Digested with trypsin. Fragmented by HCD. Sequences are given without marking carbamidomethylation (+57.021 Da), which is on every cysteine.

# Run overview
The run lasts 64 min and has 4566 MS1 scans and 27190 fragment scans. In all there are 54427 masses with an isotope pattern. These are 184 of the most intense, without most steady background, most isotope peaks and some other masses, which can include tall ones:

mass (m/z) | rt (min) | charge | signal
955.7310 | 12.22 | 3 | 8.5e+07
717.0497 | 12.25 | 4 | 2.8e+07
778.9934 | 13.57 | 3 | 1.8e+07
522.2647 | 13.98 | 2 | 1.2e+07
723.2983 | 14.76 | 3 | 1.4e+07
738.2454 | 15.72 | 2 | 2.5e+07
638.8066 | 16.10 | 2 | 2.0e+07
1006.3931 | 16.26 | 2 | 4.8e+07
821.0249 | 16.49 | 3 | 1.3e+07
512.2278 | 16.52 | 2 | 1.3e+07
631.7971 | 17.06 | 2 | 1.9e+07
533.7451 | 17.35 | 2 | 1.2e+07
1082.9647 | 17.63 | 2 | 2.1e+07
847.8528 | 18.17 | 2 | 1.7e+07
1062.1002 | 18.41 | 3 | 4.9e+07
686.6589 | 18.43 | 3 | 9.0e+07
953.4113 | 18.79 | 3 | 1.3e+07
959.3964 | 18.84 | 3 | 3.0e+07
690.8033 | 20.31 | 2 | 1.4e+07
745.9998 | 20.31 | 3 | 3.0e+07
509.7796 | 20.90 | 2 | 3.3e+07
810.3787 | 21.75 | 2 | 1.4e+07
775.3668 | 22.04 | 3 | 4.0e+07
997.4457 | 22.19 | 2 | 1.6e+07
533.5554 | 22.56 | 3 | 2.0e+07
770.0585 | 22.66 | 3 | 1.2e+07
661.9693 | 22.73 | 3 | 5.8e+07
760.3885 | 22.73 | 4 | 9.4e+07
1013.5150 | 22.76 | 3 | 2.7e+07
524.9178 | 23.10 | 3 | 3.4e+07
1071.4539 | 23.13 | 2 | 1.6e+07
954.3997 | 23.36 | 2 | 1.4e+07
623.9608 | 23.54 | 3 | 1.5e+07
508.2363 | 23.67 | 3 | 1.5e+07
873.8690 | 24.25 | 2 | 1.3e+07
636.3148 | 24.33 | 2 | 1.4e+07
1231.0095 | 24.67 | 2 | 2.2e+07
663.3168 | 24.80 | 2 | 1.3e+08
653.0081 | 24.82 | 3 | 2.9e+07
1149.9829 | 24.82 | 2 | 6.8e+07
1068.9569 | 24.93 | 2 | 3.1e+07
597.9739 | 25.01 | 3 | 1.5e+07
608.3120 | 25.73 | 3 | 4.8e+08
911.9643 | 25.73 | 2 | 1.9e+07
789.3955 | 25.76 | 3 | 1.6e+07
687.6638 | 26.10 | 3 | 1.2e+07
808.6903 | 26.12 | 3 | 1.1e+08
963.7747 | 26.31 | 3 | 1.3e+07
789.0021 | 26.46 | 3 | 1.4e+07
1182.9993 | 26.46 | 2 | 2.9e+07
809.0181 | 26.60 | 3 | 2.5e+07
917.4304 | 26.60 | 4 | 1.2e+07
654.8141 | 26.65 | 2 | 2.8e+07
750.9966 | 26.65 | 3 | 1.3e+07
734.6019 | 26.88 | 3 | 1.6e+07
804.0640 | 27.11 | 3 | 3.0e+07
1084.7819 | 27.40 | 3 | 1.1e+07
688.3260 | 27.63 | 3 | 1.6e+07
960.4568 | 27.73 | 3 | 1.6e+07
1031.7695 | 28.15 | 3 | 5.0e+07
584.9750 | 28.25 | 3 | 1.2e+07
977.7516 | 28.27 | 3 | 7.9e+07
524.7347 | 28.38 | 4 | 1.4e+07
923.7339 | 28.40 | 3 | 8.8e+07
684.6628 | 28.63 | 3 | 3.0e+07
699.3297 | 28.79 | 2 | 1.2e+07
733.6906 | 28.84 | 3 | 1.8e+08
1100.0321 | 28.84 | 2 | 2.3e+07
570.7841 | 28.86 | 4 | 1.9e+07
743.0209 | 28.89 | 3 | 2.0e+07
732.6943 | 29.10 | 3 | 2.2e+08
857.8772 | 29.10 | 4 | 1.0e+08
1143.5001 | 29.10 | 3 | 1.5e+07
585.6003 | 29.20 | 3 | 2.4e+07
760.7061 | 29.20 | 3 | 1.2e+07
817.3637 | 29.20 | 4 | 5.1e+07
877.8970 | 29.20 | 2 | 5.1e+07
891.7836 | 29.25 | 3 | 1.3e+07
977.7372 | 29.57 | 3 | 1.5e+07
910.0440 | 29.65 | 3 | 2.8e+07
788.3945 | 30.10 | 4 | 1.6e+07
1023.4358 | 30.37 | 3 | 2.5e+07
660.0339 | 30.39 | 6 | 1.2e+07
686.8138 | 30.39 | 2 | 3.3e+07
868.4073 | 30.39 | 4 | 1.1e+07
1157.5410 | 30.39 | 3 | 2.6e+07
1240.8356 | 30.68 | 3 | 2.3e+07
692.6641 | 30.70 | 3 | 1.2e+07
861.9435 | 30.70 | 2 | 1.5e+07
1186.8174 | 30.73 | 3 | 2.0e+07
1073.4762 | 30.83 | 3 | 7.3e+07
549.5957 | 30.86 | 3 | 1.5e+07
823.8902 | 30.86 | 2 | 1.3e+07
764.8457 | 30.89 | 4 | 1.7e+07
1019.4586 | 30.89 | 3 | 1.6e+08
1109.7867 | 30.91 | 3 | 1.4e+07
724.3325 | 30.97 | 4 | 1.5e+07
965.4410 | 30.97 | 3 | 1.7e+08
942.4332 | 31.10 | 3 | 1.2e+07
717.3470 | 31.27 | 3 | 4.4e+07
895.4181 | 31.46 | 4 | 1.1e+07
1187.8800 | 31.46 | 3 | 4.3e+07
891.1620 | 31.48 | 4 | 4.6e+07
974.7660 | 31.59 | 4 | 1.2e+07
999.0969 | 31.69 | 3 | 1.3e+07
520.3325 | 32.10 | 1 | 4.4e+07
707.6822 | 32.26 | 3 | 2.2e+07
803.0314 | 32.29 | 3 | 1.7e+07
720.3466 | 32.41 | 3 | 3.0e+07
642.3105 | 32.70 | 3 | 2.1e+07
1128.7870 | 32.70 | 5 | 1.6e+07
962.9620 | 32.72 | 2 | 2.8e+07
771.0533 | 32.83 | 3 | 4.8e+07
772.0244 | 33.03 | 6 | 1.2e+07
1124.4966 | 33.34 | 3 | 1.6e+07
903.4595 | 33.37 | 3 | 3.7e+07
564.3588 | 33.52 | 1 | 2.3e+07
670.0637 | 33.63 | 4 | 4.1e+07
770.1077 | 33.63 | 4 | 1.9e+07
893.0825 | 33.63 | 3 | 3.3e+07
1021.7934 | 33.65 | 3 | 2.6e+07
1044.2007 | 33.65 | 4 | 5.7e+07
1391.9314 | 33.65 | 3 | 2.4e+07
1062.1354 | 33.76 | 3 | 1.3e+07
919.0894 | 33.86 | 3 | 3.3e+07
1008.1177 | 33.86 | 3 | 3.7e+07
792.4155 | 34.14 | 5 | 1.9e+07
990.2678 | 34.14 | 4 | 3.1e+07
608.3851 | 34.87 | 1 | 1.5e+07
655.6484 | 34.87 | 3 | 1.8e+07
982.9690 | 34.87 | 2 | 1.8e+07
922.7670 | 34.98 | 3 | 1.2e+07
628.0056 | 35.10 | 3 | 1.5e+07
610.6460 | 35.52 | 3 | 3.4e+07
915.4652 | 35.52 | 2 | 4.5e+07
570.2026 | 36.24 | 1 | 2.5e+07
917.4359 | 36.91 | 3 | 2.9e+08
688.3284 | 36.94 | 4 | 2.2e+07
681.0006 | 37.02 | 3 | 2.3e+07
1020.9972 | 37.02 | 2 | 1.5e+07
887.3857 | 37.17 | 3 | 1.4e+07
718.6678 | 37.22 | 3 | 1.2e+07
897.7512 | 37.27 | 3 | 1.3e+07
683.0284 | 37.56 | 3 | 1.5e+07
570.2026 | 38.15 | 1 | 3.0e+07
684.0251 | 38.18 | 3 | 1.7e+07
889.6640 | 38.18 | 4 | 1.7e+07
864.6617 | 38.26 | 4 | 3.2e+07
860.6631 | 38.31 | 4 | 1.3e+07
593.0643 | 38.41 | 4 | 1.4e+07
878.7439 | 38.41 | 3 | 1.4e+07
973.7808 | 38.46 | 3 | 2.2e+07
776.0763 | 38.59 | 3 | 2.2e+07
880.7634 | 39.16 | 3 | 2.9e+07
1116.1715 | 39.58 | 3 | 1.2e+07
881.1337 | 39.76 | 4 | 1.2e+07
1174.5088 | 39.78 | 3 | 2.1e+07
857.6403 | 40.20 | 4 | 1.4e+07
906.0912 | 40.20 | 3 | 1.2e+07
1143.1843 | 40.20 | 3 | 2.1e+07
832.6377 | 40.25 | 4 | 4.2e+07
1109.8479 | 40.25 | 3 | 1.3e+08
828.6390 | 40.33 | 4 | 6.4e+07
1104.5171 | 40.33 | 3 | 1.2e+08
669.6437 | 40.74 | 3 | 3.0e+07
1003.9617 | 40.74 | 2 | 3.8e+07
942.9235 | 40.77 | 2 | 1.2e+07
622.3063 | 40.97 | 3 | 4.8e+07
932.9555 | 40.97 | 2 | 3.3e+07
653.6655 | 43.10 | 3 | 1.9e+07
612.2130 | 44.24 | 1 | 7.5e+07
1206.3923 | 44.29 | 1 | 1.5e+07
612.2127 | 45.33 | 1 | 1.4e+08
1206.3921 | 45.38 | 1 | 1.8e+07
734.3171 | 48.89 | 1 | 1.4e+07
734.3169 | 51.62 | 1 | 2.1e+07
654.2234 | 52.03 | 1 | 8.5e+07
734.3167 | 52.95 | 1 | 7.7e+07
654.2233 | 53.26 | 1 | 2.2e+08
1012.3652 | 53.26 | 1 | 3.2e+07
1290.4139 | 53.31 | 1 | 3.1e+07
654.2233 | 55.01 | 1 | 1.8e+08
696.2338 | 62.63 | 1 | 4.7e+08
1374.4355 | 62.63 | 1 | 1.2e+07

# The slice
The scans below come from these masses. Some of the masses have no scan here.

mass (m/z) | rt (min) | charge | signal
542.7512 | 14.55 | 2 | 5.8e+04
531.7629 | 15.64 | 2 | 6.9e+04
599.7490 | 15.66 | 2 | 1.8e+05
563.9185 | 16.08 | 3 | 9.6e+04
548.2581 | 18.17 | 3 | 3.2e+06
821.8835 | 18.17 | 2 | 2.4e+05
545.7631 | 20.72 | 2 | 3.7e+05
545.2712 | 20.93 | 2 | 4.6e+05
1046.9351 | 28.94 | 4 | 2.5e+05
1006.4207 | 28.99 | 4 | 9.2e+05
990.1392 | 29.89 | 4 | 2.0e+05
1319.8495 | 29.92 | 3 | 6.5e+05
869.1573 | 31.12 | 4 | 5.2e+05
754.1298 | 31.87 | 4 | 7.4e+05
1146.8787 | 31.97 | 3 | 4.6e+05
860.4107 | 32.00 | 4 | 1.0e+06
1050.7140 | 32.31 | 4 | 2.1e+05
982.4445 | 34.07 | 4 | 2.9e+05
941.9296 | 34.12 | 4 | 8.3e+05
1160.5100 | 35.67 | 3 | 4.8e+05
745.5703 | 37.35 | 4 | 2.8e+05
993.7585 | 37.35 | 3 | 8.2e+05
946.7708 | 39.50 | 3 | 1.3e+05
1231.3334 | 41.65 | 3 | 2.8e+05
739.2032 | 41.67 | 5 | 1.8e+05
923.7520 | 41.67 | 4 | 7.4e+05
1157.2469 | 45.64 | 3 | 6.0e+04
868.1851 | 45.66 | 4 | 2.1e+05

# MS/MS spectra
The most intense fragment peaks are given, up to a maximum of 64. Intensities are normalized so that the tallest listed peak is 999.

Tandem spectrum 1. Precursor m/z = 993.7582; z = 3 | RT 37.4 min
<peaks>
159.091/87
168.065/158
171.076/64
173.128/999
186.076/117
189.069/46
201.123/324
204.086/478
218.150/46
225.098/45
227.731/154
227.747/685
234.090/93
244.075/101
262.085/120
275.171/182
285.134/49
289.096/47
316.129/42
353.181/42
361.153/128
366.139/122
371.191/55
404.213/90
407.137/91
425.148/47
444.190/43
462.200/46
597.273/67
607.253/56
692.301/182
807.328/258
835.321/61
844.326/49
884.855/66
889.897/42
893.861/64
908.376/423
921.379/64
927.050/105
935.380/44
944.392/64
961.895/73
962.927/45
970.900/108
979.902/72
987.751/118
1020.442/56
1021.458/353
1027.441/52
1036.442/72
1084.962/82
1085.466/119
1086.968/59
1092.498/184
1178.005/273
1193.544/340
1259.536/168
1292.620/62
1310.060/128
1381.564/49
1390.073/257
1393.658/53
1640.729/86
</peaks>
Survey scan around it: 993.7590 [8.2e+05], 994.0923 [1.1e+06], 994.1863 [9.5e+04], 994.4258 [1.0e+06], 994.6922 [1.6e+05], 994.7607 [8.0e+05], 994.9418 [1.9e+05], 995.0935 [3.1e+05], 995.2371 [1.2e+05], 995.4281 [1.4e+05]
Assignment: TVCTYWEDFHSCTVTALTDCQEGAK [99%]
Peak labels:
y(2)	218.150
y(3)	275.171
y(4)	404.213
y(6)	692.301
y(7)	807.328
y(8)	908.376
y(9)	1021.458
y(10)	1092.498
y(11)	1193.544
y(11)^2+	597.273
y(12)	1292.620
y(13)	1393.658
y(15)	1640.729
y(17)^2+	962.927
y(18)^2+	1020.442
y(19)^2+	1084.962
y(20)^2+	1178.005
y(21)^2+	1259.536
y(22)^2+	1310.060
y(23)^2+	1390.073
y(23)^3+	927.050
b(2)	201.123
b(3)	361.153
b(4)	462.200
b(13)^2+	844.326
b(14)^2+	893.861
b(15)^2+	944.392
b(16)^2+	979.902
b(17)^2+	1036.442
b(18)^2+	1086.968
b(23)^2+	1381.564
b(4)-H2O	444.190
b(5)-H2O	607.253
b(13)-H2O^2+	835.321
b(14)-H2O^2+	884.855
b(15)-H2O^2+	935.380
b(16)-H2O^2+	970.900
b(17)-H2O^2+	1027.441
a(2)	173.128
parent-H2O^3+	987.751
HS internal	225.098
CT-CO internal	234.090
CT-H2O internal	244.075
CT internal	262.085
FH internal	285.134
CQ internal	289.096
WE internal	316.129
CTY-H2O internal	407.137
CTY internal	425.148
imm W	159.091
y(19)^2+ 13C	1085.466

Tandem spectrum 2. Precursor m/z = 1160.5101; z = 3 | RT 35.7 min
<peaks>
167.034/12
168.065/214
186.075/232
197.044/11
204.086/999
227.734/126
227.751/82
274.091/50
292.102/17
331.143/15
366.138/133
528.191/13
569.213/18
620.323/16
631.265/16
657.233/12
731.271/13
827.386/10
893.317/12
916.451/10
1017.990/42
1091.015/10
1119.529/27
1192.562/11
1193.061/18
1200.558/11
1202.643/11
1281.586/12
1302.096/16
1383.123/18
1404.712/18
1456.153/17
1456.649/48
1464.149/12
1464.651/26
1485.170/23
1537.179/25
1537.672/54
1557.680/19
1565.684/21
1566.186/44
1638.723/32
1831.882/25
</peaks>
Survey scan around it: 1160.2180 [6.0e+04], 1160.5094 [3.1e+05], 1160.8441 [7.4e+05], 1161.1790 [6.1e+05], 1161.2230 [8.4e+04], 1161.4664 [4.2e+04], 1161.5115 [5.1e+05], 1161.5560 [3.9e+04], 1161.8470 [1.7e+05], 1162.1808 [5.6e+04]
Assignment: LGCWNPVTGLNGSLTDK with an N-glycan of about 1648 Da, composition not settled [90%]
Peak labels:
y(6)	620.323
b(3)	331.143
b(5)	631.265
b(7)	827.386
ox HexNAc-2H2O	168.065
ox HexNAc-H2O	186.075
ox HexNAc	204.086
ox HexHexNAc	366.138
ox Hex2HexNAc	528.191
Y0^2+	916.451
Y1^2+	1017.990
Y1+Fuc^2+	1091.015
Y2^2+	1119.529
Y2+Fuc^2+	1192.562
Y3^2+	1200.558
Y4^2+	1281.586
Y0	1831.882
Y2+Fuc^2+ 13C	1193.061

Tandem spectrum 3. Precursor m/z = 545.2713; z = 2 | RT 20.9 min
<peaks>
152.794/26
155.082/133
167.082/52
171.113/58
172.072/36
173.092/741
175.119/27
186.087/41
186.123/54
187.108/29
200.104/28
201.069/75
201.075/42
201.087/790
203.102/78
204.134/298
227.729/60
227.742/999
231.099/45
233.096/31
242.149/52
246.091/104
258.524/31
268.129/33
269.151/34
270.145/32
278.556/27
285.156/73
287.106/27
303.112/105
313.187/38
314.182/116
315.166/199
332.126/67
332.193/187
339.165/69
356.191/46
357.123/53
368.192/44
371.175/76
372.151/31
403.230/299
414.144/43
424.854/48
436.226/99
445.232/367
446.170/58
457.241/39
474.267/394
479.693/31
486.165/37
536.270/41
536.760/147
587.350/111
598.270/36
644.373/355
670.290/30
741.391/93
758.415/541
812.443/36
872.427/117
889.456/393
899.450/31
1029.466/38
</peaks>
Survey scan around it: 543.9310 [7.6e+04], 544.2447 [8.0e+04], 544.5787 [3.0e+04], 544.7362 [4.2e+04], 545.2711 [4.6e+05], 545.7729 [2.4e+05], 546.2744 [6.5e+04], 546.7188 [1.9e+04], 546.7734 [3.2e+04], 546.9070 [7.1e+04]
Assignment: AEMNGLAAQGK [99%]
Peak labels:
y(2)	204.134
y(3)	332.193
y(4)	403.230
y(5)	474.267
y(6)	587.350
y(7)	644.373
y(8)	758.415
y(9)	889.456
y(9)^2+	445.232
b(2)	201.087
b(3)	332.126
b(4)	446.170
y(2)-H2O	186.123
y(2)-NH3	187.108
y(3)-H2O	314.182
y(3)-NH3	315.166
y(5)-NH3	457.241
y(8)-NH3	741.391
y(9)-NH3	872.427
b(5)-NH3	486.165
b(6)-H2O	598.270
b(7)-NH3	670.290
a(2)	173.092
parent-H2O^2+	536.270
parent-NH3^2+	536.760
GL internal	171.113
NG internal	172.072
QG internal	186.087
AQ internal	200.104
GLA internal	242.149
MN internal	246.091
NGL internal	285.156
MNG internal	303.112
GLAA internal	313.187
NGLA internal	356.191

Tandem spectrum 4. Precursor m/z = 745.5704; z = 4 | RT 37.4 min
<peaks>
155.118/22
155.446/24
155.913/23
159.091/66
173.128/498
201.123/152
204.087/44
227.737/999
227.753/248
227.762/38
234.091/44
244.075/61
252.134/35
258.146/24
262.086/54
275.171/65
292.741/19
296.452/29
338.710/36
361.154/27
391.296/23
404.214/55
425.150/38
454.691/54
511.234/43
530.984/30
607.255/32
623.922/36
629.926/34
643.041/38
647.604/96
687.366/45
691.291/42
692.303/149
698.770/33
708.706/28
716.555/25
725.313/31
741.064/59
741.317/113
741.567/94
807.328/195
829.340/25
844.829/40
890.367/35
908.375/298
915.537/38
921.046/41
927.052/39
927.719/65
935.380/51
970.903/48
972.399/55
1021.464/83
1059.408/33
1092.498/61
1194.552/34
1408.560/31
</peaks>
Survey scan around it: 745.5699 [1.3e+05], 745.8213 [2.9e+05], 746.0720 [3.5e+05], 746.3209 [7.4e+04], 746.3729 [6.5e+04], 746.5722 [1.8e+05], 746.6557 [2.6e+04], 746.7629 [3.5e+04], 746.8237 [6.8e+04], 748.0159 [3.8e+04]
Same neutral mass as scan 1, at another charge and at about the same time. The peaks in common include that scan's y(3), y(4), y(6), y(7), y(8), y(9), y(10) and y(23)^3+.
Assignment: TVCTYWEDFHSCTVTALTDCQEGAK [90%]
Peak labels:
y(3)	275.171
y(4)	404.214
y(6)	692.303
y(7)	807.328
y(8)	908.375
y(8)^2+	454.691
y(9)	1021.464
y(9)^2+	511.234
y(10)	1092.498
y(23)^3+	927.052
b(2)	201.123
b(3)	361.154
y(3)-NH3	258.146
y(8)-H2O	890.367
b(5)-H2O	607.255
b(11)-H2O	1408.560
b(15)-H2O^2+	935.380
b(16)-H2O^2+	970.903
a(2)	173.128
parent-H2O^4+	741.064
parent-NH3^4+	741.317
CT-CO internal	234.091
CT-H2O internal	244.075
CT internal	262.086
CTY internal	425.150
imm W	159.091
parent-NH3^4+ 13C	741.567

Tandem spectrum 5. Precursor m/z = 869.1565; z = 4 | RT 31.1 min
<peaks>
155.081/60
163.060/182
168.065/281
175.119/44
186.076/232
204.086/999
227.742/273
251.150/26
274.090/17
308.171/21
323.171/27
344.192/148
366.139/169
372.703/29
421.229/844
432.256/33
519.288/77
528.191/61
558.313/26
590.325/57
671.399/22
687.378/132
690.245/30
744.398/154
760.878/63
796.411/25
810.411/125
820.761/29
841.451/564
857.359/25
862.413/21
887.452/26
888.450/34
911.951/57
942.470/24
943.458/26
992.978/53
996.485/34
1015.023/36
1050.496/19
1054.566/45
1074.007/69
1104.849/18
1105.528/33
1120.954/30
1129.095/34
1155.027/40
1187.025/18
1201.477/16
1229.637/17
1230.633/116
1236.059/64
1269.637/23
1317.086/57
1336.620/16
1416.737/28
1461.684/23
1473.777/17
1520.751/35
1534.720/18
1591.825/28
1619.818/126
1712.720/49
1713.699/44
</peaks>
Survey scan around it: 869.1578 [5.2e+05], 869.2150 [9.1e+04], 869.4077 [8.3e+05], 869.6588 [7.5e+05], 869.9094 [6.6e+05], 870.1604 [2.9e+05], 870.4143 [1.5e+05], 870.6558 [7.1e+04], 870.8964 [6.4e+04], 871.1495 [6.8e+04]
Assignment: LHGLHLSN[Glycan:HexNAc2Hex5]MTVGGVPGPASSVAR [90%]
Peak labels:
y(1)	175.119
y(4)	432.256
y(5)	519.288
y(6)	590.325
y(7)	687.378
y(7)^2+	344.192
y(8)	744.398
y(8)^2+	372.703
y(9)	841.451
y(9)^2+	421.229
y(12)	1054.566
b(2)	251.150
b(3)	308.171
b(5)	558.313
b(6)	671.399
b(14)	1416.737
ox HexNAc-2H2O	168.065
ox HexNAc-H2O	186.076
ox HexNAc	204.086
ox HexHexNAc	366.139
ox Hex2HexNAc	528.191
Y1^3+	820.761
Y2^3+	888.450
Y3^3+	942.470
Y4^3+	996.485
Y5^3+	1050.496
Y0^2+	1129.095
Y1^2+	1230.633
PG internal	155.081
PGPA internal	323.171

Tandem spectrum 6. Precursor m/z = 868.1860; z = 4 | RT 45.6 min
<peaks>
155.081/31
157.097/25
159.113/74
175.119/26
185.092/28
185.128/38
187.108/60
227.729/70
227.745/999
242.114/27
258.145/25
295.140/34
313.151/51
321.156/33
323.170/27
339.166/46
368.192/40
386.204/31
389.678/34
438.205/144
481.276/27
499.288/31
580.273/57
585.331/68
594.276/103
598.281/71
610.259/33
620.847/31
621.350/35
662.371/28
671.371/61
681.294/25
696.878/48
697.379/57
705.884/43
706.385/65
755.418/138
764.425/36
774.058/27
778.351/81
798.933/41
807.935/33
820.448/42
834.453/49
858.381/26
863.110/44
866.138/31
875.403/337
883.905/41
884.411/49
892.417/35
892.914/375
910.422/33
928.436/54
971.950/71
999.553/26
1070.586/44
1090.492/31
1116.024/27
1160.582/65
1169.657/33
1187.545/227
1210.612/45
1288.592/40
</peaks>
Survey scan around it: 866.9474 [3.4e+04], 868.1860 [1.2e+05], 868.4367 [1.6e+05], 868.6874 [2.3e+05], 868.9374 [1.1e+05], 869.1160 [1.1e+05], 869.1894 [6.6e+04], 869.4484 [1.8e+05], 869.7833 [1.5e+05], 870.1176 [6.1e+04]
Assignment: SVAGALSQTLAAVATSVSAPGPSSATPSQPPATCSSR [99%]
Peak labels:
y(1)	175.119
y(5)	610.259
y(6)	681.294
y(7)	778.351
y(7)^2+	389.678
y(8)	875.403
y(8)^2+	438.205
y(10)	1090.492
y(11)	1187.545
y(11)^2+	594.276
y(12)	1288.592
y(18)^2+	892.914
y(19)^2+	928.436
y(20)^2+	971.950
b(2)	187.108
b(3)	258.145
b(5)	386.204
b(6)	499.288
b(11)	999.553
b(12)	1070.586
b(13)	1169.657
y(8)-NH3	858.381
y(18)-H2O^2+	883.905
b(5)-H2O	368.192
b(6)-H2O	481.276
a(2)	159.113
PG internal	155.081
PS-CO internal	157.097
PS internal	185.092
AL internal	185.128
GPS internal	242.114
PSQ-H2O internal	295.140
PSQ internal	313.151
QPP internal	323.170
PGPS internal	339.166
y(18)-H2O^2+ 13C	884.411

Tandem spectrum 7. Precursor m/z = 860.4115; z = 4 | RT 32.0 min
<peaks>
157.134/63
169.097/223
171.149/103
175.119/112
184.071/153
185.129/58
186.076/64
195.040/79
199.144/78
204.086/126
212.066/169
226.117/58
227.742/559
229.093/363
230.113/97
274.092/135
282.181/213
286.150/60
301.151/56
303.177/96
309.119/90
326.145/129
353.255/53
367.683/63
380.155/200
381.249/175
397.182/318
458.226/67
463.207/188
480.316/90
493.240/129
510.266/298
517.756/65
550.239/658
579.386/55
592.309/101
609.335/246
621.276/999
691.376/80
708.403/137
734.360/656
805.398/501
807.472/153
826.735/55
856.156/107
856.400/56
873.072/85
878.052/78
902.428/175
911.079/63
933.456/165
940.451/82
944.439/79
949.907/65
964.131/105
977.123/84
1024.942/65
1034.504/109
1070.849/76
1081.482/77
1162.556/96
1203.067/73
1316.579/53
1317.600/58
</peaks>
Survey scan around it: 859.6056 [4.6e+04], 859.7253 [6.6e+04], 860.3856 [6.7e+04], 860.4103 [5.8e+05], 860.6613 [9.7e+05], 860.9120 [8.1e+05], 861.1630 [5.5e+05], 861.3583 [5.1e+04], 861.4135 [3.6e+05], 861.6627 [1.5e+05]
Assignment: NNPAIVVVGNNGQINYDHQNDGATQALASCQR [99%]
Peak labels:
y(1)	175.119
y(2)	303.177
y(3)	463.207
y(4)	550.239
y(5)	621.276
y(6)	734.360
y(6)^2+	367.683
y(7)	805.398
y(8)	933.456
y(9)	1034.504
y(9)^2+	517.756
y(11)	1162.556
y(18)^2+	1024.942
y(19)^2+	1081.482
y(24)^2+	1316.579
y(24)^3+	878.052
y(25)^3+	911.079
y(27)^3+	977.123
y(30)^3+	1070.849
b(2)	229.093
b(3)	326.145
b(4)	397.182
b(5)	510.266
b(6)	609.335
b(7)	708.403
b(8)	807.472
b(23)^2+	1203.067
y(2)-NH3	286.150
y(8)-H2O^2+	458.226
b(2)-NH3	212.066
b(3)-NH3	309.119
b(4)-NH3	380.155
b(5)-NH3	493.240
b(6)-NH3	592.309
b(7)-NH3	691.376
parent-NH3^4+	856.156
AI-CO internal	157.134
PA internal	169.097
VV-CO internal	171.149
AI internal	185.129
VV internal	199.144
TQ internal	230.113
PAI internal	282.181
ATQ internal	301.151
PAIV internal	381.249
PAIVV internal	480.316
PAIVVV internal	579.386
parent-NH3^4+ 13C	856.400

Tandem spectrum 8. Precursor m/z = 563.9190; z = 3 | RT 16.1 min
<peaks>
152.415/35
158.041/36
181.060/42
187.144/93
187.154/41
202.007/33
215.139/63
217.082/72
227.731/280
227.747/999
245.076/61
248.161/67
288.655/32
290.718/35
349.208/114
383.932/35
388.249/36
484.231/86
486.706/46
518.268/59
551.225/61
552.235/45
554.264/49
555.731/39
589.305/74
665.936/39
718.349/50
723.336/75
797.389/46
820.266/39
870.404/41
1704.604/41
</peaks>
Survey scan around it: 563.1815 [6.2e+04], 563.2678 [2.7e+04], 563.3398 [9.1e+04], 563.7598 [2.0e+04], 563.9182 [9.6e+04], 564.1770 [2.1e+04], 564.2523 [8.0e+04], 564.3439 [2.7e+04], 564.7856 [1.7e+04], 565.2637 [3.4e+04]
Assignment: DEGSRDPSQEAGTQGR [90%]
Peak labels:
y(5)	518.268
y(6)	589.305
y(7)	718.349
y(14)^2+	723.336
b(2)	245.076
b(9)^2+	486.706
b(10)^2+	551.225
a(2)	217.082

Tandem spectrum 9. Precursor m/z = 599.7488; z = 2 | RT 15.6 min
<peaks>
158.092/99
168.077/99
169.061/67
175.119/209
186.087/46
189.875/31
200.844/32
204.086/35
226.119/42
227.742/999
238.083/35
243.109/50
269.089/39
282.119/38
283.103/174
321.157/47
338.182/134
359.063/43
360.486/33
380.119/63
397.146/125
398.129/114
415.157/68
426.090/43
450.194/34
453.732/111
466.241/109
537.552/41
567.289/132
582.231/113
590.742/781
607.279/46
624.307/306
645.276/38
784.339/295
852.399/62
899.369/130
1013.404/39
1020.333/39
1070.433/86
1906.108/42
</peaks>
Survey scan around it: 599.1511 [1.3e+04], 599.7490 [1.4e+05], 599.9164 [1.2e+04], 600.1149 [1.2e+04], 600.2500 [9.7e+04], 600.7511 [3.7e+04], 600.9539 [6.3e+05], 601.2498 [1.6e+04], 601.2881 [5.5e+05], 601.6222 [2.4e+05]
Assignment: QGNDCGTQYR [99%]
Peak labels:
y(1)	175.119
y(2)	338.182
y(3)	466.241
y(4)	567.289
y(5)	624.307
y(6)	784.339
y(7)	899.369
y(8)	1013.404
y(9)	1070.433
b(2)	186.087
b(4)	415.157
y(2)-NH3	321.157
y(5)-NH3	607.279
b(2)-H2O	168.077
b(2)-NH3	169.061
b(3)-H2O	282.119
b(3)-NH3	283.103
b(4)-H2O	397.146
b(4)-NH3	398.129
a(2)	158.092
parent-H2O^2+	590.742

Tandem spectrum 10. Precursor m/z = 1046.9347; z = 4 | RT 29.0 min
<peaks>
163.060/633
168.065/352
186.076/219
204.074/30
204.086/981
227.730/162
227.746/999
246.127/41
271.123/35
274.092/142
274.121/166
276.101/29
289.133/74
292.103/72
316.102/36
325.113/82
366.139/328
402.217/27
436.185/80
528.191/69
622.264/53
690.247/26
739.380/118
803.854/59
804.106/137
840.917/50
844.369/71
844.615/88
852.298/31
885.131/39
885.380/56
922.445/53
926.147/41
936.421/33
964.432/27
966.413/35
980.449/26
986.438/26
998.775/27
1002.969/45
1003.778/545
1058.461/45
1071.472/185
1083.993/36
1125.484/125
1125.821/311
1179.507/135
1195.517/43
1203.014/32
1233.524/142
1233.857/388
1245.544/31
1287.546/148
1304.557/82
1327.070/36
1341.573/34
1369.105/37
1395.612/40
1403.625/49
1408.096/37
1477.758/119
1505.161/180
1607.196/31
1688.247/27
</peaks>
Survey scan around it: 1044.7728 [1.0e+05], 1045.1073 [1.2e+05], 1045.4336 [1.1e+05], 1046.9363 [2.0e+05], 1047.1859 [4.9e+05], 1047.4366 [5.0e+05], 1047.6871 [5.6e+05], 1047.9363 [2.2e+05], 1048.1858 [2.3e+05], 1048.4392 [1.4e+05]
Assignment: ICKPESGECINCLHNTTGLWCEK carrying about 1378 Da of N-glycan of unsettled composition [90%]
Peak labels:
y(3)	436.185
y(4)	622.264
y(20)^2+	1203.014
b(2)	274.121
b(3)	402.217
b(21)^3+	844.369
b(19)-H2O^2+	1083.993
a(2)	246.127
ox HexNAc-2H2O	168.065
ox HexNAc-H2O	186.076
ox HexNAc	204.086
ox HexHexNAc	366.139
ox Hex2HexNAc	528.191
Y2^4+	803.854
Y1^3+	1003.778
Y2^3+	1071.472
Y3^3+	1125.484
Y4^3+	1179.507
Y5^3+	1233.524
Y0^2+	1403.625
Y1^2+	1505.161
CK internal	289.133
Y2^4+ 13C	804.106
Y3^3+ 13C	1125.821
Y5^3+ 13C	1233.857

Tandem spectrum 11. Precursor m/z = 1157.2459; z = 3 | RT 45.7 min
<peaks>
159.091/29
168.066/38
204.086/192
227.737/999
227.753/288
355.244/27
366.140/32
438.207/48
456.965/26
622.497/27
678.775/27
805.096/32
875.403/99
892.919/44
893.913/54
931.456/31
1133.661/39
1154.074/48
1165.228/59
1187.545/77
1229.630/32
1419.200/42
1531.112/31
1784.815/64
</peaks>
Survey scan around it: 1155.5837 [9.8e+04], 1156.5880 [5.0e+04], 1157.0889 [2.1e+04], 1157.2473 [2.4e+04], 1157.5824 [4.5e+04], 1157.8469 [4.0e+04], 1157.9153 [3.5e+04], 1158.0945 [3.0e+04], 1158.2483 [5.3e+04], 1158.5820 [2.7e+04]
The same neutral mass as scan 6, at another charge and at about the same time. The peaks in common include scan 6's y(8), y(8)^2+, y(11) and y(18)^2+.
Assignment: SVAGALSQTLAAVATSVSAPGPSSATPSQPPATCSSR [60%]
Peak labels:
y(8)	875.403
y(8)^2+	438.207
y(11)	1187.545
y(18)	1784.815
y(18)^2+	892.919

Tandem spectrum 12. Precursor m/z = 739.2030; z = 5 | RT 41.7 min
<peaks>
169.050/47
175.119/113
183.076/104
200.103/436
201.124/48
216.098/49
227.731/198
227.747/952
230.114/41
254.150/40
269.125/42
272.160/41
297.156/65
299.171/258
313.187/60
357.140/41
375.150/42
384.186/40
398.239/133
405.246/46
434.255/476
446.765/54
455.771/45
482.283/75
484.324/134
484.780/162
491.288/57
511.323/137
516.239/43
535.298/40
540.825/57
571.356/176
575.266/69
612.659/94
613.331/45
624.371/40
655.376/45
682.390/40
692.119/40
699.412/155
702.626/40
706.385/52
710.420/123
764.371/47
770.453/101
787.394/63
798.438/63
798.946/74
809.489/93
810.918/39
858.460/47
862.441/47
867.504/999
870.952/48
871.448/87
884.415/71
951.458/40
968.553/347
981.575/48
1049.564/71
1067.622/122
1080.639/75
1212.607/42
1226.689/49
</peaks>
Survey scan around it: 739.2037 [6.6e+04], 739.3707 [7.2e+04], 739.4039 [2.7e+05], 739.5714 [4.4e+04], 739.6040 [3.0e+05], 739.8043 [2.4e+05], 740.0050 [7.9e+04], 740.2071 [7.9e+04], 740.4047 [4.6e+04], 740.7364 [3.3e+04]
Assignment: AQVVLQAVTAVQTANTPLSGTTVSESAVTPAQSPVLR [90%]
Peak labels:
y(1)	175.119
y(4)	484.324
y(5)	571.356
y(6)	699.412
y(7)	770.453
y(8)	867.504
y(8)^2+	434.255
y(9)	968.553
y(9)^2+	484.780
y(10)	1067.622
b(2)	200.103
b(3)	299.171
b(4)	398.239
b(5)	511.323
b(7)	710.420
b(8)	809.489
b(10)	981.575
b(11)	1080.639
y(6)-NH3	682.390
b(2)-NH3	183.076
VT internal	201.124
NT internal	216.098
QT internal	230.114
AVT-H2O internal	254.150
AVT internal	272.160
PAQ internal	297.156
LQA internal	313.187
SESA internal	375.150
ANTP internal	384.186

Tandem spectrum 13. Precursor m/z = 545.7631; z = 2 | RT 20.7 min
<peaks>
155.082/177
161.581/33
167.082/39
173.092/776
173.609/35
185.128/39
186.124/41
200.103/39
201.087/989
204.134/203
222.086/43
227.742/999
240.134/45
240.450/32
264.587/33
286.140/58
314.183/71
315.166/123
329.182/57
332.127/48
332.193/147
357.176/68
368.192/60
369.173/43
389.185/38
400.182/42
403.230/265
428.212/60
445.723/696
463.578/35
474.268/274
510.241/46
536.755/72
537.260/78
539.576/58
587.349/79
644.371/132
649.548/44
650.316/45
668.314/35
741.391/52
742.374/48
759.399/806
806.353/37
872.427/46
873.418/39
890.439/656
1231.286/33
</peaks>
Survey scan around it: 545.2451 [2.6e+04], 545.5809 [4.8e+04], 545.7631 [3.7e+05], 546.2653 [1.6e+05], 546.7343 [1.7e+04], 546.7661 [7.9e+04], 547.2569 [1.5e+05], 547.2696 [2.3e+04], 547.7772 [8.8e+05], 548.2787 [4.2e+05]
Relative to scan 3, the neutral mass is about 0.98 Da heavier. Shared peaks include scan 3's b(2), b(3), y(2), y(3), y(4), y(5), y(6) and y(7). Moved by the same mass, divided by the ion's charge: that scan's y(8) to 759.399, y(9) to 890.439, y(9)^2+ to 445.723.
Assignment: AEMN[Deamidated]GLAAQGK [99%]
Peak labels:
y(2)	204.134
y(3)	332.193
y(4)	403.230
y(5)	474.268
y(6)	587.349
y(7)	644.371
y(8)	759.399
y(9)	890.439
y(9)^2+	445.723
y(10)^2+	510.241
b(2)	201.087
b(3)	332.127
y(2)-H2O	186.124
y(3)-H2O	314.183
y(3)-NH3	315.166
y(8)-NH3	742.374
y(9)-NH3	873.418
a(2)	173.092
parent-H2O^2+	536.755
LA internal	185.128
AQ internal	200.103
N[Deamidated]GL internal	286.140
N[Deamidated]GLA internal	357.176
parent-H2O^2+ 13C	537.260

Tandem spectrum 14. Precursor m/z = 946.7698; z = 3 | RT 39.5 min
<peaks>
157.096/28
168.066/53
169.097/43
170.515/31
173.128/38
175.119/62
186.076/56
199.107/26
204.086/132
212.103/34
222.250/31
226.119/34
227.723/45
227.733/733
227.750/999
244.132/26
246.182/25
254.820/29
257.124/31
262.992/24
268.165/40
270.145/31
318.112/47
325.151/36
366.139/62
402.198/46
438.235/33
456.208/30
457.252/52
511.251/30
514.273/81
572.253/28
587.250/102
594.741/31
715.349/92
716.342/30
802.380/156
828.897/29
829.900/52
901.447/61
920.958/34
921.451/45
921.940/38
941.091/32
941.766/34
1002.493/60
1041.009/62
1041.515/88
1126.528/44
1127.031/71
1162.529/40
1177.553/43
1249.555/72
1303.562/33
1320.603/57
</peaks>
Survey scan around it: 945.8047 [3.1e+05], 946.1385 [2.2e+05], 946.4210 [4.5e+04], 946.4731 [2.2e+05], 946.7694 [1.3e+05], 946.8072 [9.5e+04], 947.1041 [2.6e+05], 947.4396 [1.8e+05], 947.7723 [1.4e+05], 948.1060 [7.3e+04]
Assignment: ADMPATPNFQQVFAASCTVSSNGPGQR [90%]
Peak labels:
y(1)	175.119
y(4)	457.252
y(5)	514.273
y(7)	715.349
y(8)	802.380
y(9)	901.447
y(10)	1002.493
y(11)	1162.529
y(12)	1249.555
y(13)	1320.603
y(21)^2+	1126.528
b(3)	318.112
b(6)	587.250
y(13)-NH3	1303.562
parent-NH3^3+	941.091
GPG internal	212.103
PAT internal	270.145
y(21)^2+ 13C	1127.031

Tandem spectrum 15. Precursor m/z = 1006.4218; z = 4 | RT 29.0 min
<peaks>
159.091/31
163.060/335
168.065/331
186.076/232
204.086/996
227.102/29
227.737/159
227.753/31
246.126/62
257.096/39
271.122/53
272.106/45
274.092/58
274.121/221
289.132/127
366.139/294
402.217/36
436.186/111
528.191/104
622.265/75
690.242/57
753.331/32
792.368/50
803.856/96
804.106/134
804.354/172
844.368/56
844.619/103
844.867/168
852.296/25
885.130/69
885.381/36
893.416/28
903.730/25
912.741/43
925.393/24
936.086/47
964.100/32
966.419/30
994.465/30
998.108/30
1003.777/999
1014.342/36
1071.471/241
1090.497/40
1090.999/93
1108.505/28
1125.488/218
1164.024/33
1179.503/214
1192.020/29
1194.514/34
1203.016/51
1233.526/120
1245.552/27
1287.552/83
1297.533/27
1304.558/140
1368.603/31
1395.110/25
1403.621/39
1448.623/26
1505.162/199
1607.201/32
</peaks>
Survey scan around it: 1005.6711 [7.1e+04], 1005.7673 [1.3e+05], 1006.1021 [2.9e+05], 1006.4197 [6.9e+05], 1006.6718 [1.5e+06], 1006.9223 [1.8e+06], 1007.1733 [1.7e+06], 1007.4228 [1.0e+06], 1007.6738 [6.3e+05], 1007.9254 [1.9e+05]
Assignment: ICKPESGECINCLHNTTGLWCEK with an N-glycan of about 1216 Da, composition not settled [90%]
Peak labels:
y(3)	436.186
y(4)	622.265
y(6)	792.368
y(7)	893.416
y(8)	994.465
y(9)	1108.505
y(20)^2+	1203.016
b(2)	274.121
b(3)	402.217
b(21)^3+	844.368
y(9)-H2O	1090.497
y(20)-NH3^2+	1194.514
a(2)	246.126
ox HexNAc-2H2O	168.065
ox HexNAc-H2O	186.076
ox HexNAc	204.086
ox HexHexNAc	366.139
ox Hex2HexNAc	528.191
Y2^4+	803.856
Y5^4+	925.393
Y0^3+	936.086
Y1^3+	1003.777
Y2^3+	1071.471
Y3^3+	1125.488
Y4^3+	1179.503
Y5^3+	1233.526
Y0^2+	1403.621
Y1^2+	1505.162
PE internal	227.102
CK internal	289.132
imm W	159.091
Y2^4+ 13C	804.106
Y2^4+ 13C2	804.354

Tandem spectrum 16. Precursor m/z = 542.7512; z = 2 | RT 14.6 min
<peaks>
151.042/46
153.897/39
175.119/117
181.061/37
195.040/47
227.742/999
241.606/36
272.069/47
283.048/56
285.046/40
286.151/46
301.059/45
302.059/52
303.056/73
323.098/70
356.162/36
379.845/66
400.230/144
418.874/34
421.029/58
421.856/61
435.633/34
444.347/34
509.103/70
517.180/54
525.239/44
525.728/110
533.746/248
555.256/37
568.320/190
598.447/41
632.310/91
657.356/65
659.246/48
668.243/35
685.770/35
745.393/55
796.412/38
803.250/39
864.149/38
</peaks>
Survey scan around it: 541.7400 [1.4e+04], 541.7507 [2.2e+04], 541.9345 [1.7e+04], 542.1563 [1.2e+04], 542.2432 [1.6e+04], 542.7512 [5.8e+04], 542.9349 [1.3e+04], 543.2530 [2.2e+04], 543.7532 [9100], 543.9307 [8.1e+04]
Assignment: QCNNPAPQR [99%]
Peak labels:
y(1)	175.119
y(3)	400.230
y(5)	568.320
y(7)	796.412
b(4)	517.180
y(2)-NH3	286.151
b(2)-NH3	272.069
b(6)-NH3	668.243
parent-H2O^2+	533.746

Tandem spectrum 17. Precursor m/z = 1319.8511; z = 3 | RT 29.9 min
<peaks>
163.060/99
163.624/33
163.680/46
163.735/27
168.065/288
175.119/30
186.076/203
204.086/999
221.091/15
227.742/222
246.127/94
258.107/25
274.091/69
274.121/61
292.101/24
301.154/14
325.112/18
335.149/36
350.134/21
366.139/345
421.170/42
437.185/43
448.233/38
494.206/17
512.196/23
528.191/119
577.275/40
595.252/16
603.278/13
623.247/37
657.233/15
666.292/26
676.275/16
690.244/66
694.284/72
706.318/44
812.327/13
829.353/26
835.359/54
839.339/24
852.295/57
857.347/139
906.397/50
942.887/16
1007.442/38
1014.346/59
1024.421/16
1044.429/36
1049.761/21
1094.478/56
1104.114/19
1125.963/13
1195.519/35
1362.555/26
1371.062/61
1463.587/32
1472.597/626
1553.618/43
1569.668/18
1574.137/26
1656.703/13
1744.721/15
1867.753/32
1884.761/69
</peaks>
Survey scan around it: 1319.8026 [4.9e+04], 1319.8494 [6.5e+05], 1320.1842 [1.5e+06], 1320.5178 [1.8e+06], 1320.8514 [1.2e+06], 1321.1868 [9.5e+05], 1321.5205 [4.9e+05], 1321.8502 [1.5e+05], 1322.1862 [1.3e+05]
Assignment: CLYGEAYPSCSSGNTSTAEEELCR carrying about 1216 Da of N-glycan of unsettled composition [90%]
Peak labels:
y(1)	175.119
y(2)	335.149
y(3)	448.233
y(4)	577.275
y(5)	706.318
y(6)	835.359
y(7)	906.397
y(8)	1007.442
y(9)	1094.478
y(10)	1195.519
y(17)	1884.761
y(17)^2+	942.887
y(18)^2+	1024.421
b(2)	274.121
b(3)	437.185
b(4)	494.206
b(5)	623.247
b(6)	694.284
b(7)	857.347
y(17)-NH3	1867.753
b(6)-H2O	676.275
b(7)-H2O	839.339
a(2)	246.127
a(5)	595.252
a(6)	666.292
a(7)	829.353
ox HexNAc-2H2O	168.065
ox HexNAc-H2O	186.076
ox HexNAc	204.086
ox HexHexNAc	366.139
ox Hex2HexNAc	528.191
Y2^3+	1049.761
Y0^2+	1371.062
Y1^2+	1472.597
Y2^2+	1574.137
YG internal	221.091
GEA internal	258.107
YGE internal	350.134
YGEA internal	421.170

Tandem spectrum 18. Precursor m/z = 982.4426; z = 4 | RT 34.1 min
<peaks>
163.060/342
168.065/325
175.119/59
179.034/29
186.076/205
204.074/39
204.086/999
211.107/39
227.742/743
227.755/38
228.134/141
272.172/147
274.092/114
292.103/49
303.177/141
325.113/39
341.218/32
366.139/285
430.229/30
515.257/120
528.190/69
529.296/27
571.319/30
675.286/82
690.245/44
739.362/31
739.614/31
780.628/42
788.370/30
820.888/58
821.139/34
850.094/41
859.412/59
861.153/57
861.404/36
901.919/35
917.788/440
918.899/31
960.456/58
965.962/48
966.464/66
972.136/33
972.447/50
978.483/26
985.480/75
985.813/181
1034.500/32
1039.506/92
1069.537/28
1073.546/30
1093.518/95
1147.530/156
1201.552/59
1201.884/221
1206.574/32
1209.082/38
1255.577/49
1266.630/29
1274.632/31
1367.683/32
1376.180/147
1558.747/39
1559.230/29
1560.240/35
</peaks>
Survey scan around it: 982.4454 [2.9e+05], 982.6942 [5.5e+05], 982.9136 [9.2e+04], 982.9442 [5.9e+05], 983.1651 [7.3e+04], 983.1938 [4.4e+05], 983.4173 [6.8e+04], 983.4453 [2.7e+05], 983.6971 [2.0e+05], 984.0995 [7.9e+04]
Assignment: VQLESQVHGVHFNITAICPDGAR with an N-glycan of about 1378 Da, composition not settled [90%]
Peak labels:
y(1)	175.119
y(3)	303.177
y(5)	515.257
y(6)	675.286
y(7)	788.370
y(8)	859.412
y(9)	960.456
y(10)	1073.546
b(2)	228.134
b(3)	341.218
b(2)-NH3	211.107
ox HexNAc-2H2O	168.065
ox HexNAc-H2O	186.076
ox HexNAc	204.086
ox HexHexNAc	366.139
ox Hex2HexNAc	528.190
Y2^4+	739.362
Y0^3+	850.094
Y1^3+	917.788
Y2^3+	985.480
Y3^3+	1039.506
Y4^3+	1093.518
Y5^3+	1147.530
Y0^2+	1274.632
Y1^2+	1376.180
Y3^2+	1558.747
Y2^4+ 13C	739.614
Y2^3+ 13C	985.813

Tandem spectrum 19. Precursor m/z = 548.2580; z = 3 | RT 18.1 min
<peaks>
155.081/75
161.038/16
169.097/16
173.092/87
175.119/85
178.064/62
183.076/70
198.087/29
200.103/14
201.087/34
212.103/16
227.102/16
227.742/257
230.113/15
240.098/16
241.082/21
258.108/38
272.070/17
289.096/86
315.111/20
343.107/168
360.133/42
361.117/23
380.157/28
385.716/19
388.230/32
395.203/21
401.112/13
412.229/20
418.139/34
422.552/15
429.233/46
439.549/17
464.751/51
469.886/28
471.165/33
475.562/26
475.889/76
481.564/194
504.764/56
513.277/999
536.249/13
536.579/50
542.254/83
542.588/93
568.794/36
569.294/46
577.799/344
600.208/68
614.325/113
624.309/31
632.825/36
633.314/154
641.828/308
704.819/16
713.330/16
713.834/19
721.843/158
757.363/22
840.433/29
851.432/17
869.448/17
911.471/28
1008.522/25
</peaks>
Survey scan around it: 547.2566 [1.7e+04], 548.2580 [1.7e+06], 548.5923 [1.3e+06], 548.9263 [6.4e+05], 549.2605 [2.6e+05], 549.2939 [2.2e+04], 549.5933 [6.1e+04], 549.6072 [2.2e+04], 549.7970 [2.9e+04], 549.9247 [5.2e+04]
Assignment: EACQEPASRPEVNR [99%]
Peak labels:
y(1)	175.119
y(3)	388.230
y(5)	614.325
y(6)^2+	385.716
y(7)^2+	429.233
y(8)^2+	464.751
y(9)^2+	513.277
y(10)^2+	577.799
y(11)^2+	641.828
y(12)^2+	721.843
y(12)^3+	481.564
y(13)^2+	757.363
b(2)	201.087
b(3)	361.117
y(7)-NH3	840.433
y(8)-NH3	911.471
y(9)-NH3	1008.522
y(9)-NH3^2+	504.764
y(10)-H2O^2+	568.794
y(11)-H2O^2+	632.825
y(11)-NH3^2+	633.314
y(12)-NH3^2+	713.330
b(2)-H2O	183.076
b(3)-H2O	343.107
b(4)-H2O	471.165
b(5)-H2O	600.208
a(2)	173.092
parent-H2O^3+	542.254
PA internal	169.097
EP internal	227.102
QE-CO internal	230.113
QE-H2O internal	240.098
QE internal	258.108
CQ internal	289.096
ACQ internal	360.133
PASR internal	412.229
CQE internal	418.139
parent-H2O^3+ 13C	542.588
y(10)-H2O^2+ 13C	569.294
y(12)-NH3^2+ 13C	713.834

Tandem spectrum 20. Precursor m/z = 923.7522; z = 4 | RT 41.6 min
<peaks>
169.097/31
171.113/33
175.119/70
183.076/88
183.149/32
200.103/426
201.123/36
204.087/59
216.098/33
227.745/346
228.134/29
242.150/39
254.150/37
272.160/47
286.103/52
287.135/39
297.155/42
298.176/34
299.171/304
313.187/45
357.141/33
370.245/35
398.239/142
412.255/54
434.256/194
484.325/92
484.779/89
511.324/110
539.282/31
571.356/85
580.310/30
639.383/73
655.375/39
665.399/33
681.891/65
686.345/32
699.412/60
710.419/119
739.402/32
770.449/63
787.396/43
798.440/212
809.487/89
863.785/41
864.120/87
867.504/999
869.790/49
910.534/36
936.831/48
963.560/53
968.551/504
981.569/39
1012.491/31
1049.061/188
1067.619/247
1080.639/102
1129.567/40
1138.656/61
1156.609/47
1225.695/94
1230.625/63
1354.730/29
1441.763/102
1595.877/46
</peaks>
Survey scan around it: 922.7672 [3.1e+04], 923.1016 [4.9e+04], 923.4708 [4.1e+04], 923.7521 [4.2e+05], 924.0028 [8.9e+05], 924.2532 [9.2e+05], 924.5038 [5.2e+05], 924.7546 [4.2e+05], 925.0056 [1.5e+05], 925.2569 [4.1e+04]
Same neutral mass as scan 12, at another charge and at about the same time. Shared peaks include that scan's y(5), y(6), y(7), y(8), y(8)^2+, y(9), y(9)^2+ and y(10).
Assignment: AQVVLQAVTAVQTANTPLSGTTVSESAVTPAQSPVLR [99%]
Peak labels:
y(1)	175.119
y(4)	484.325
y(5)	571.356
y(6)	699.412
y(7)	770.449
y(8)	867.504
y(8)^2+	434.256
y(9)	968.551
y(9)^2+	484.779
y(10)	1067.619
y(11)	1138.656
y(12)	1225.695
y(13)	1354.730
y(14)	1441.763
y(21)^2+	1049.061
y(23)^2+	1156.609
b(2)	200.103
b(3)	299.171
b(4)	398.239
b(5)	511.324
b(6)	639.383
b(7)	710.419
b(8)	809.487
b(9)	910.534
b(10)	981.569
b(11)	1080.639
b(16)	1595.877
y(3)-NH3	370.245
b(2)-NH3	183.076
b(10)-H2O	963.560
PA internal	169.097
AV internal	171.113
VT internal	201.123
NT internal	216.098
QV internal	228.134
LQ internal	242.150
AVT-H2O internal	254.150
AVT internal	272.160
TAN internal	287.135
PAQ internal	297.155
PLS internal	298.176
LQA internal	313.187
VLQA internal	412.255
PAQSPV internal	580.310

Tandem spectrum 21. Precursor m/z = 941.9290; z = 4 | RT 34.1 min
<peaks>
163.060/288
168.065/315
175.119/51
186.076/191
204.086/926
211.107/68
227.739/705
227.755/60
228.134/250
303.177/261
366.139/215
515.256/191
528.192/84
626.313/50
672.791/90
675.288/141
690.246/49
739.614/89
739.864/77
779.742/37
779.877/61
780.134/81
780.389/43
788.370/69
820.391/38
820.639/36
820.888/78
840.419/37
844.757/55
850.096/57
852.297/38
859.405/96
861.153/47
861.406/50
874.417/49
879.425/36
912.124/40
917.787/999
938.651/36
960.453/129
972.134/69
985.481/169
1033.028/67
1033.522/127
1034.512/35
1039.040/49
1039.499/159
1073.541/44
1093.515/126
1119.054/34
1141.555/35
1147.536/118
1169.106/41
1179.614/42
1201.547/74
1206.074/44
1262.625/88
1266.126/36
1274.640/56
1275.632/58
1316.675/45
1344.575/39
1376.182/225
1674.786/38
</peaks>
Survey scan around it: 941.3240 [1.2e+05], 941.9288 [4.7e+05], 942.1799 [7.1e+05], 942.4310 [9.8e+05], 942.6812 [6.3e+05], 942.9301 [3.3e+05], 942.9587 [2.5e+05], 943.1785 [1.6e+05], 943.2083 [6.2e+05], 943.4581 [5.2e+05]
Assignment: VQLESQVHGVHFN[Glycan:HexNAc2Hex5]ITAICPDGAR [90%]
Peak labels:
y(1)	175.119
y(3)	303.177
y(5)	515.256
y(6)	675.288
y(7)	788.370
y(8)	859.405
y(9)	960.453
y(10)	1073.541
b(2)	228.134
y(16)-NH3^2+	874.417
b(2)-NH3	211.107
ox HexNAc-2H2O	168.065
ox HexNAc-H2O	186.076
ox HexNAc	204.086
ox HexHexNAc	366.139
ox Hex2HexNAc	528.192
Y3^4+	779.877
Y4^4+	820.391
Y0^3+	850.096
Y1^3+	917.787
Y2^3+	985.481
Y3^3+	1039.499
Y4^3+	1093.515
Y5^3+	1147.536
Y0^2+	1274.640
Y1^2+	1376.182
Y3^4+ 13C	780.134
Y3^4+ 13C2	780.389
Y4^4+ 13C	820.639
Y4^4+ 13C2	820.888

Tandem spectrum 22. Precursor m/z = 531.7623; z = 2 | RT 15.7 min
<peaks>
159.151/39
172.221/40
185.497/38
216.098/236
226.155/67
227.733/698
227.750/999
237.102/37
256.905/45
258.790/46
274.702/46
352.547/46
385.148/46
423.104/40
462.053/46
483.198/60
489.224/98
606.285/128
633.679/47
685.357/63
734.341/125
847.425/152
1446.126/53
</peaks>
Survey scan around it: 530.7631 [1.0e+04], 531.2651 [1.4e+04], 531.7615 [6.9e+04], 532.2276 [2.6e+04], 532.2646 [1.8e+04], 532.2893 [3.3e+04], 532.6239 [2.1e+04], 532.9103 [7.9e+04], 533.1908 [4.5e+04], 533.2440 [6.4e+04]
Assignment: SQLQGSESAR [90%]
Peak labels:
y(6)	606.285
y(7)	734.341
y(8)	847.425
b(2)	216.098

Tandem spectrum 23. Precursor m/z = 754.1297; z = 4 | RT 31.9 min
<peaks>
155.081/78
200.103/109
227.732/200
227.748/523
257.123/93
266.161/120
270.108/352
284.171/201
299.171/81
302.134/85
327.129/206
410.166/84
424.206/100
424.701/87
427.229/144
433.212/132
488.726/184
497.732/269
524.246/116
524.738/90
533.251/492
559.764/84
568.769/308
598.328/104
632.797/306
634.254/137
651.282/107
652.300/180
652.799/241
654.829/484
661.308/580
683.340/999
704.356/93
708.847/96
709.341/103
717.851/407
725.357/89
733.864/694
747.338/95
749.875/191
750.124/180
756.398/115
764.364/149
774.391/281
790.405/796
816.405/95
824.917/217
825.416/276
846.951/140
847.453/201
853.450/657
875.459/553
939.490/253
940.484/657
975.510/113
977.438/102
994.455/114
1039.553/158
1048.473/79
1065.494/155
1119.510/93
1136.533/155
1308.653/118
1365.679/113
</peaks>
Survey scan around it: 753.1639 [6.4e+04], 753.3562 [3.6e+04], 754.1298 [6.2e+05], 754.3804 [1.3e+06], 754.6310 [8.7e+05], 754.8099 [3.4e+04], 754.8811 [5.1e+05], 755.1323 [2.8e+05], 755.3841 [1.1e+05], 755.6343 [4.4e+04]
Assignment: QQHEQLTEAAQGILTGPGDVSPSASQVHK [99%]
Peak labels:
y(2)	284.171
y(5)	598.328
y(7)	756.398
y(8)	853.450
y(8)^2+	427.229
y(9)	940.484
y(10)	1039.553
y(13)	1308.653
y(13)^2+	654.829
y(14)	1365.679
y(14)^2+	683.340
y(15)^2+	733.864
y(16)^2+	790.405
y(17)^2+	846.951
y(18)^2+	875.459
y(19)^2+	939.490
b(2)	257.123
b(5)	651.282
b(6)	764.364
b(7)^2+	433.212
b(8)	994.455
b(8)^2+	497.732
b(9)	1065.494
b(9)^2+	533.251
b(10)	1136.533
b(10)^2+	568.769
b(11)^2+	632.797
b(12)^2+	661.308
b(13)^2+	717.851
b(14)^2+	774.391
b(15)^2+	824.917
y(2)-H2O	266.161
y(15)-NH3^2+	725.357
b(5)-NH3	634.254
b(6)-NH3	747.338
b(7)-H2O^2+	424.206
b(7)-NH3^2+	424.701
b(8)-NH3	977.438
b(8)-H2O^2+	488.726
b(9)-NH3	1048.473
b(9)-H2O^2+	524.246
b(9)-NH3^2+	524.738
b(10)-NH3	1119.510
b(10)-H2O^2+	559.764
b(12)-H2O^2+	652.300
b(12)-NH3^2+	652.799
b(13)-H2O^2+	708.847
b(13)-NH3^2+	709.341
b(15)-NH3^2+	816.405
parent-NH3^4+	749.875
GP internal	155.081
AQ internal	200.103
PGD internal	270.108
QGI internal	299.171
TEA internal	302.134
GPGD internal	327.129
parent-NH3^4+ 13C	750.124
b(15)^2+ 13C	825.416
y(17)^2+ 13C	847.453

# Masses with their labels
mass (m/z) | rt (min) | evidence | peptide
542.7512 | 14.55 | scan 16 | QCNNPAPQR
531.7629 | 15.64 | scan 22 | SQLQGSESAR
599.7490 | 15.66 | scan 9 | QGNDCGTQYR
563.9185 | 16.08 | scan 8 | DEGSRDPSQEAGTQGR
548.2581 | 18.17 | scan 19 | EACQEPASRPEVNR
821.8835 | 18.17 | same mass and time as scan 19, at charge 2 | EACQEPASRPEVNR
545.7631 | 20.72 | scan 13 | AEMN[Deamidated]GLAAQGK
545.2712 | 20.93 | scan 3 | AEMNGLAAQGK
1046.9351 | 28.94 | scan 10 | ICKPESGECINCLHNTTGLWCEK, glycosylated (about 1378 Da of glycan, composition uncertain)
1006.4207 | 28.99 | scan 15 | ICKPESGECINCLHNTTGLWCEK carrying about 1216 Da of N-glycan of unsettled composition
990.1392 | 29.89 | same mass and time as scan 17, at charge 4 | CLYGEAYPSCSSGNTSTAEEELCR, glycosylated (about 1216 Da of glycan, composition uncertain)
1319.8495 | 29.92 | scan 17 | CLYGEAYPSCSSGNTSTAEEELCR plus an N-glycan near 1216 Da; its composition is open
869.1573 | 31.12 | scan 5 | LHGLHLSN[Glycan:HexNAc2Hex5]MTVGGVPGPASSVAR
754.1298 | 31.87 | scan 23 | QQHEQLTEAAQGILTGPGDVSPSASQVHK
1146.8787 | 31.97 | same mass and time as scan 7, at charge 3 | NNPAIVVVGNNGQINYDHQNDGATQALASCQR
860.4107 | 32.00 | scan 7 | NNPAIVVVGNNGQINYDHQNDGATQALASCQR
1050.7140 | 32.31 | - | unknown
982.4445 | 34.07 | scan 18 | VQLESQVHGVHFNITAICPDGAR, glycosylated (about 1378 Da of glycan, composition uncertain)
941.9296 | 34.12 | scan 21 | VQLESQVHGVHFN[Glycan:HexNAc2Hex5]ITAICPDGAR
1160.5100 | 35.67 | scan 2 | LGCWNPVTGLNGSLTDK carrying about 1648 Da of N-glycan of unsettled composition
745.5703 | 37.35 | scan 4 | TVCTYWEDFHSCTVTALTDCQEGAK
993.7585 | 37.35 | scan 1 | TVCTYWEDFHSCTVTALTDCQEGAK
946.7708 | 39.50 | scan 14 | ADMPATPNFQQVFAASCTVSSNGPGQR
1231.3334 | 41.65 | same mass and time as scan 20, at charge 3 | AQVVLQAVTAVQTANTPLSGTTVSESAVTPAQSPVLR
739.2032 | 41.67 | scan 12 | AQVVLQAVTAVQTANTPLSGTTVSESAVTPAQSPVLR
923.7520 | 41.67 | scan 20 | AQVVLQAVTAVQTANTPLSGTTVSESAVTPAQSPVLR
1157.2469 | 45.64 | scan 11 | SVAGALSQTLAAVATSVSAPGPSSATPSQPPATCSSR (uncertain)
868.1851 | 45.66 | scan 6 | SVAGALSQTLAAVATSVSAPGPSSATPSQPPATCSSR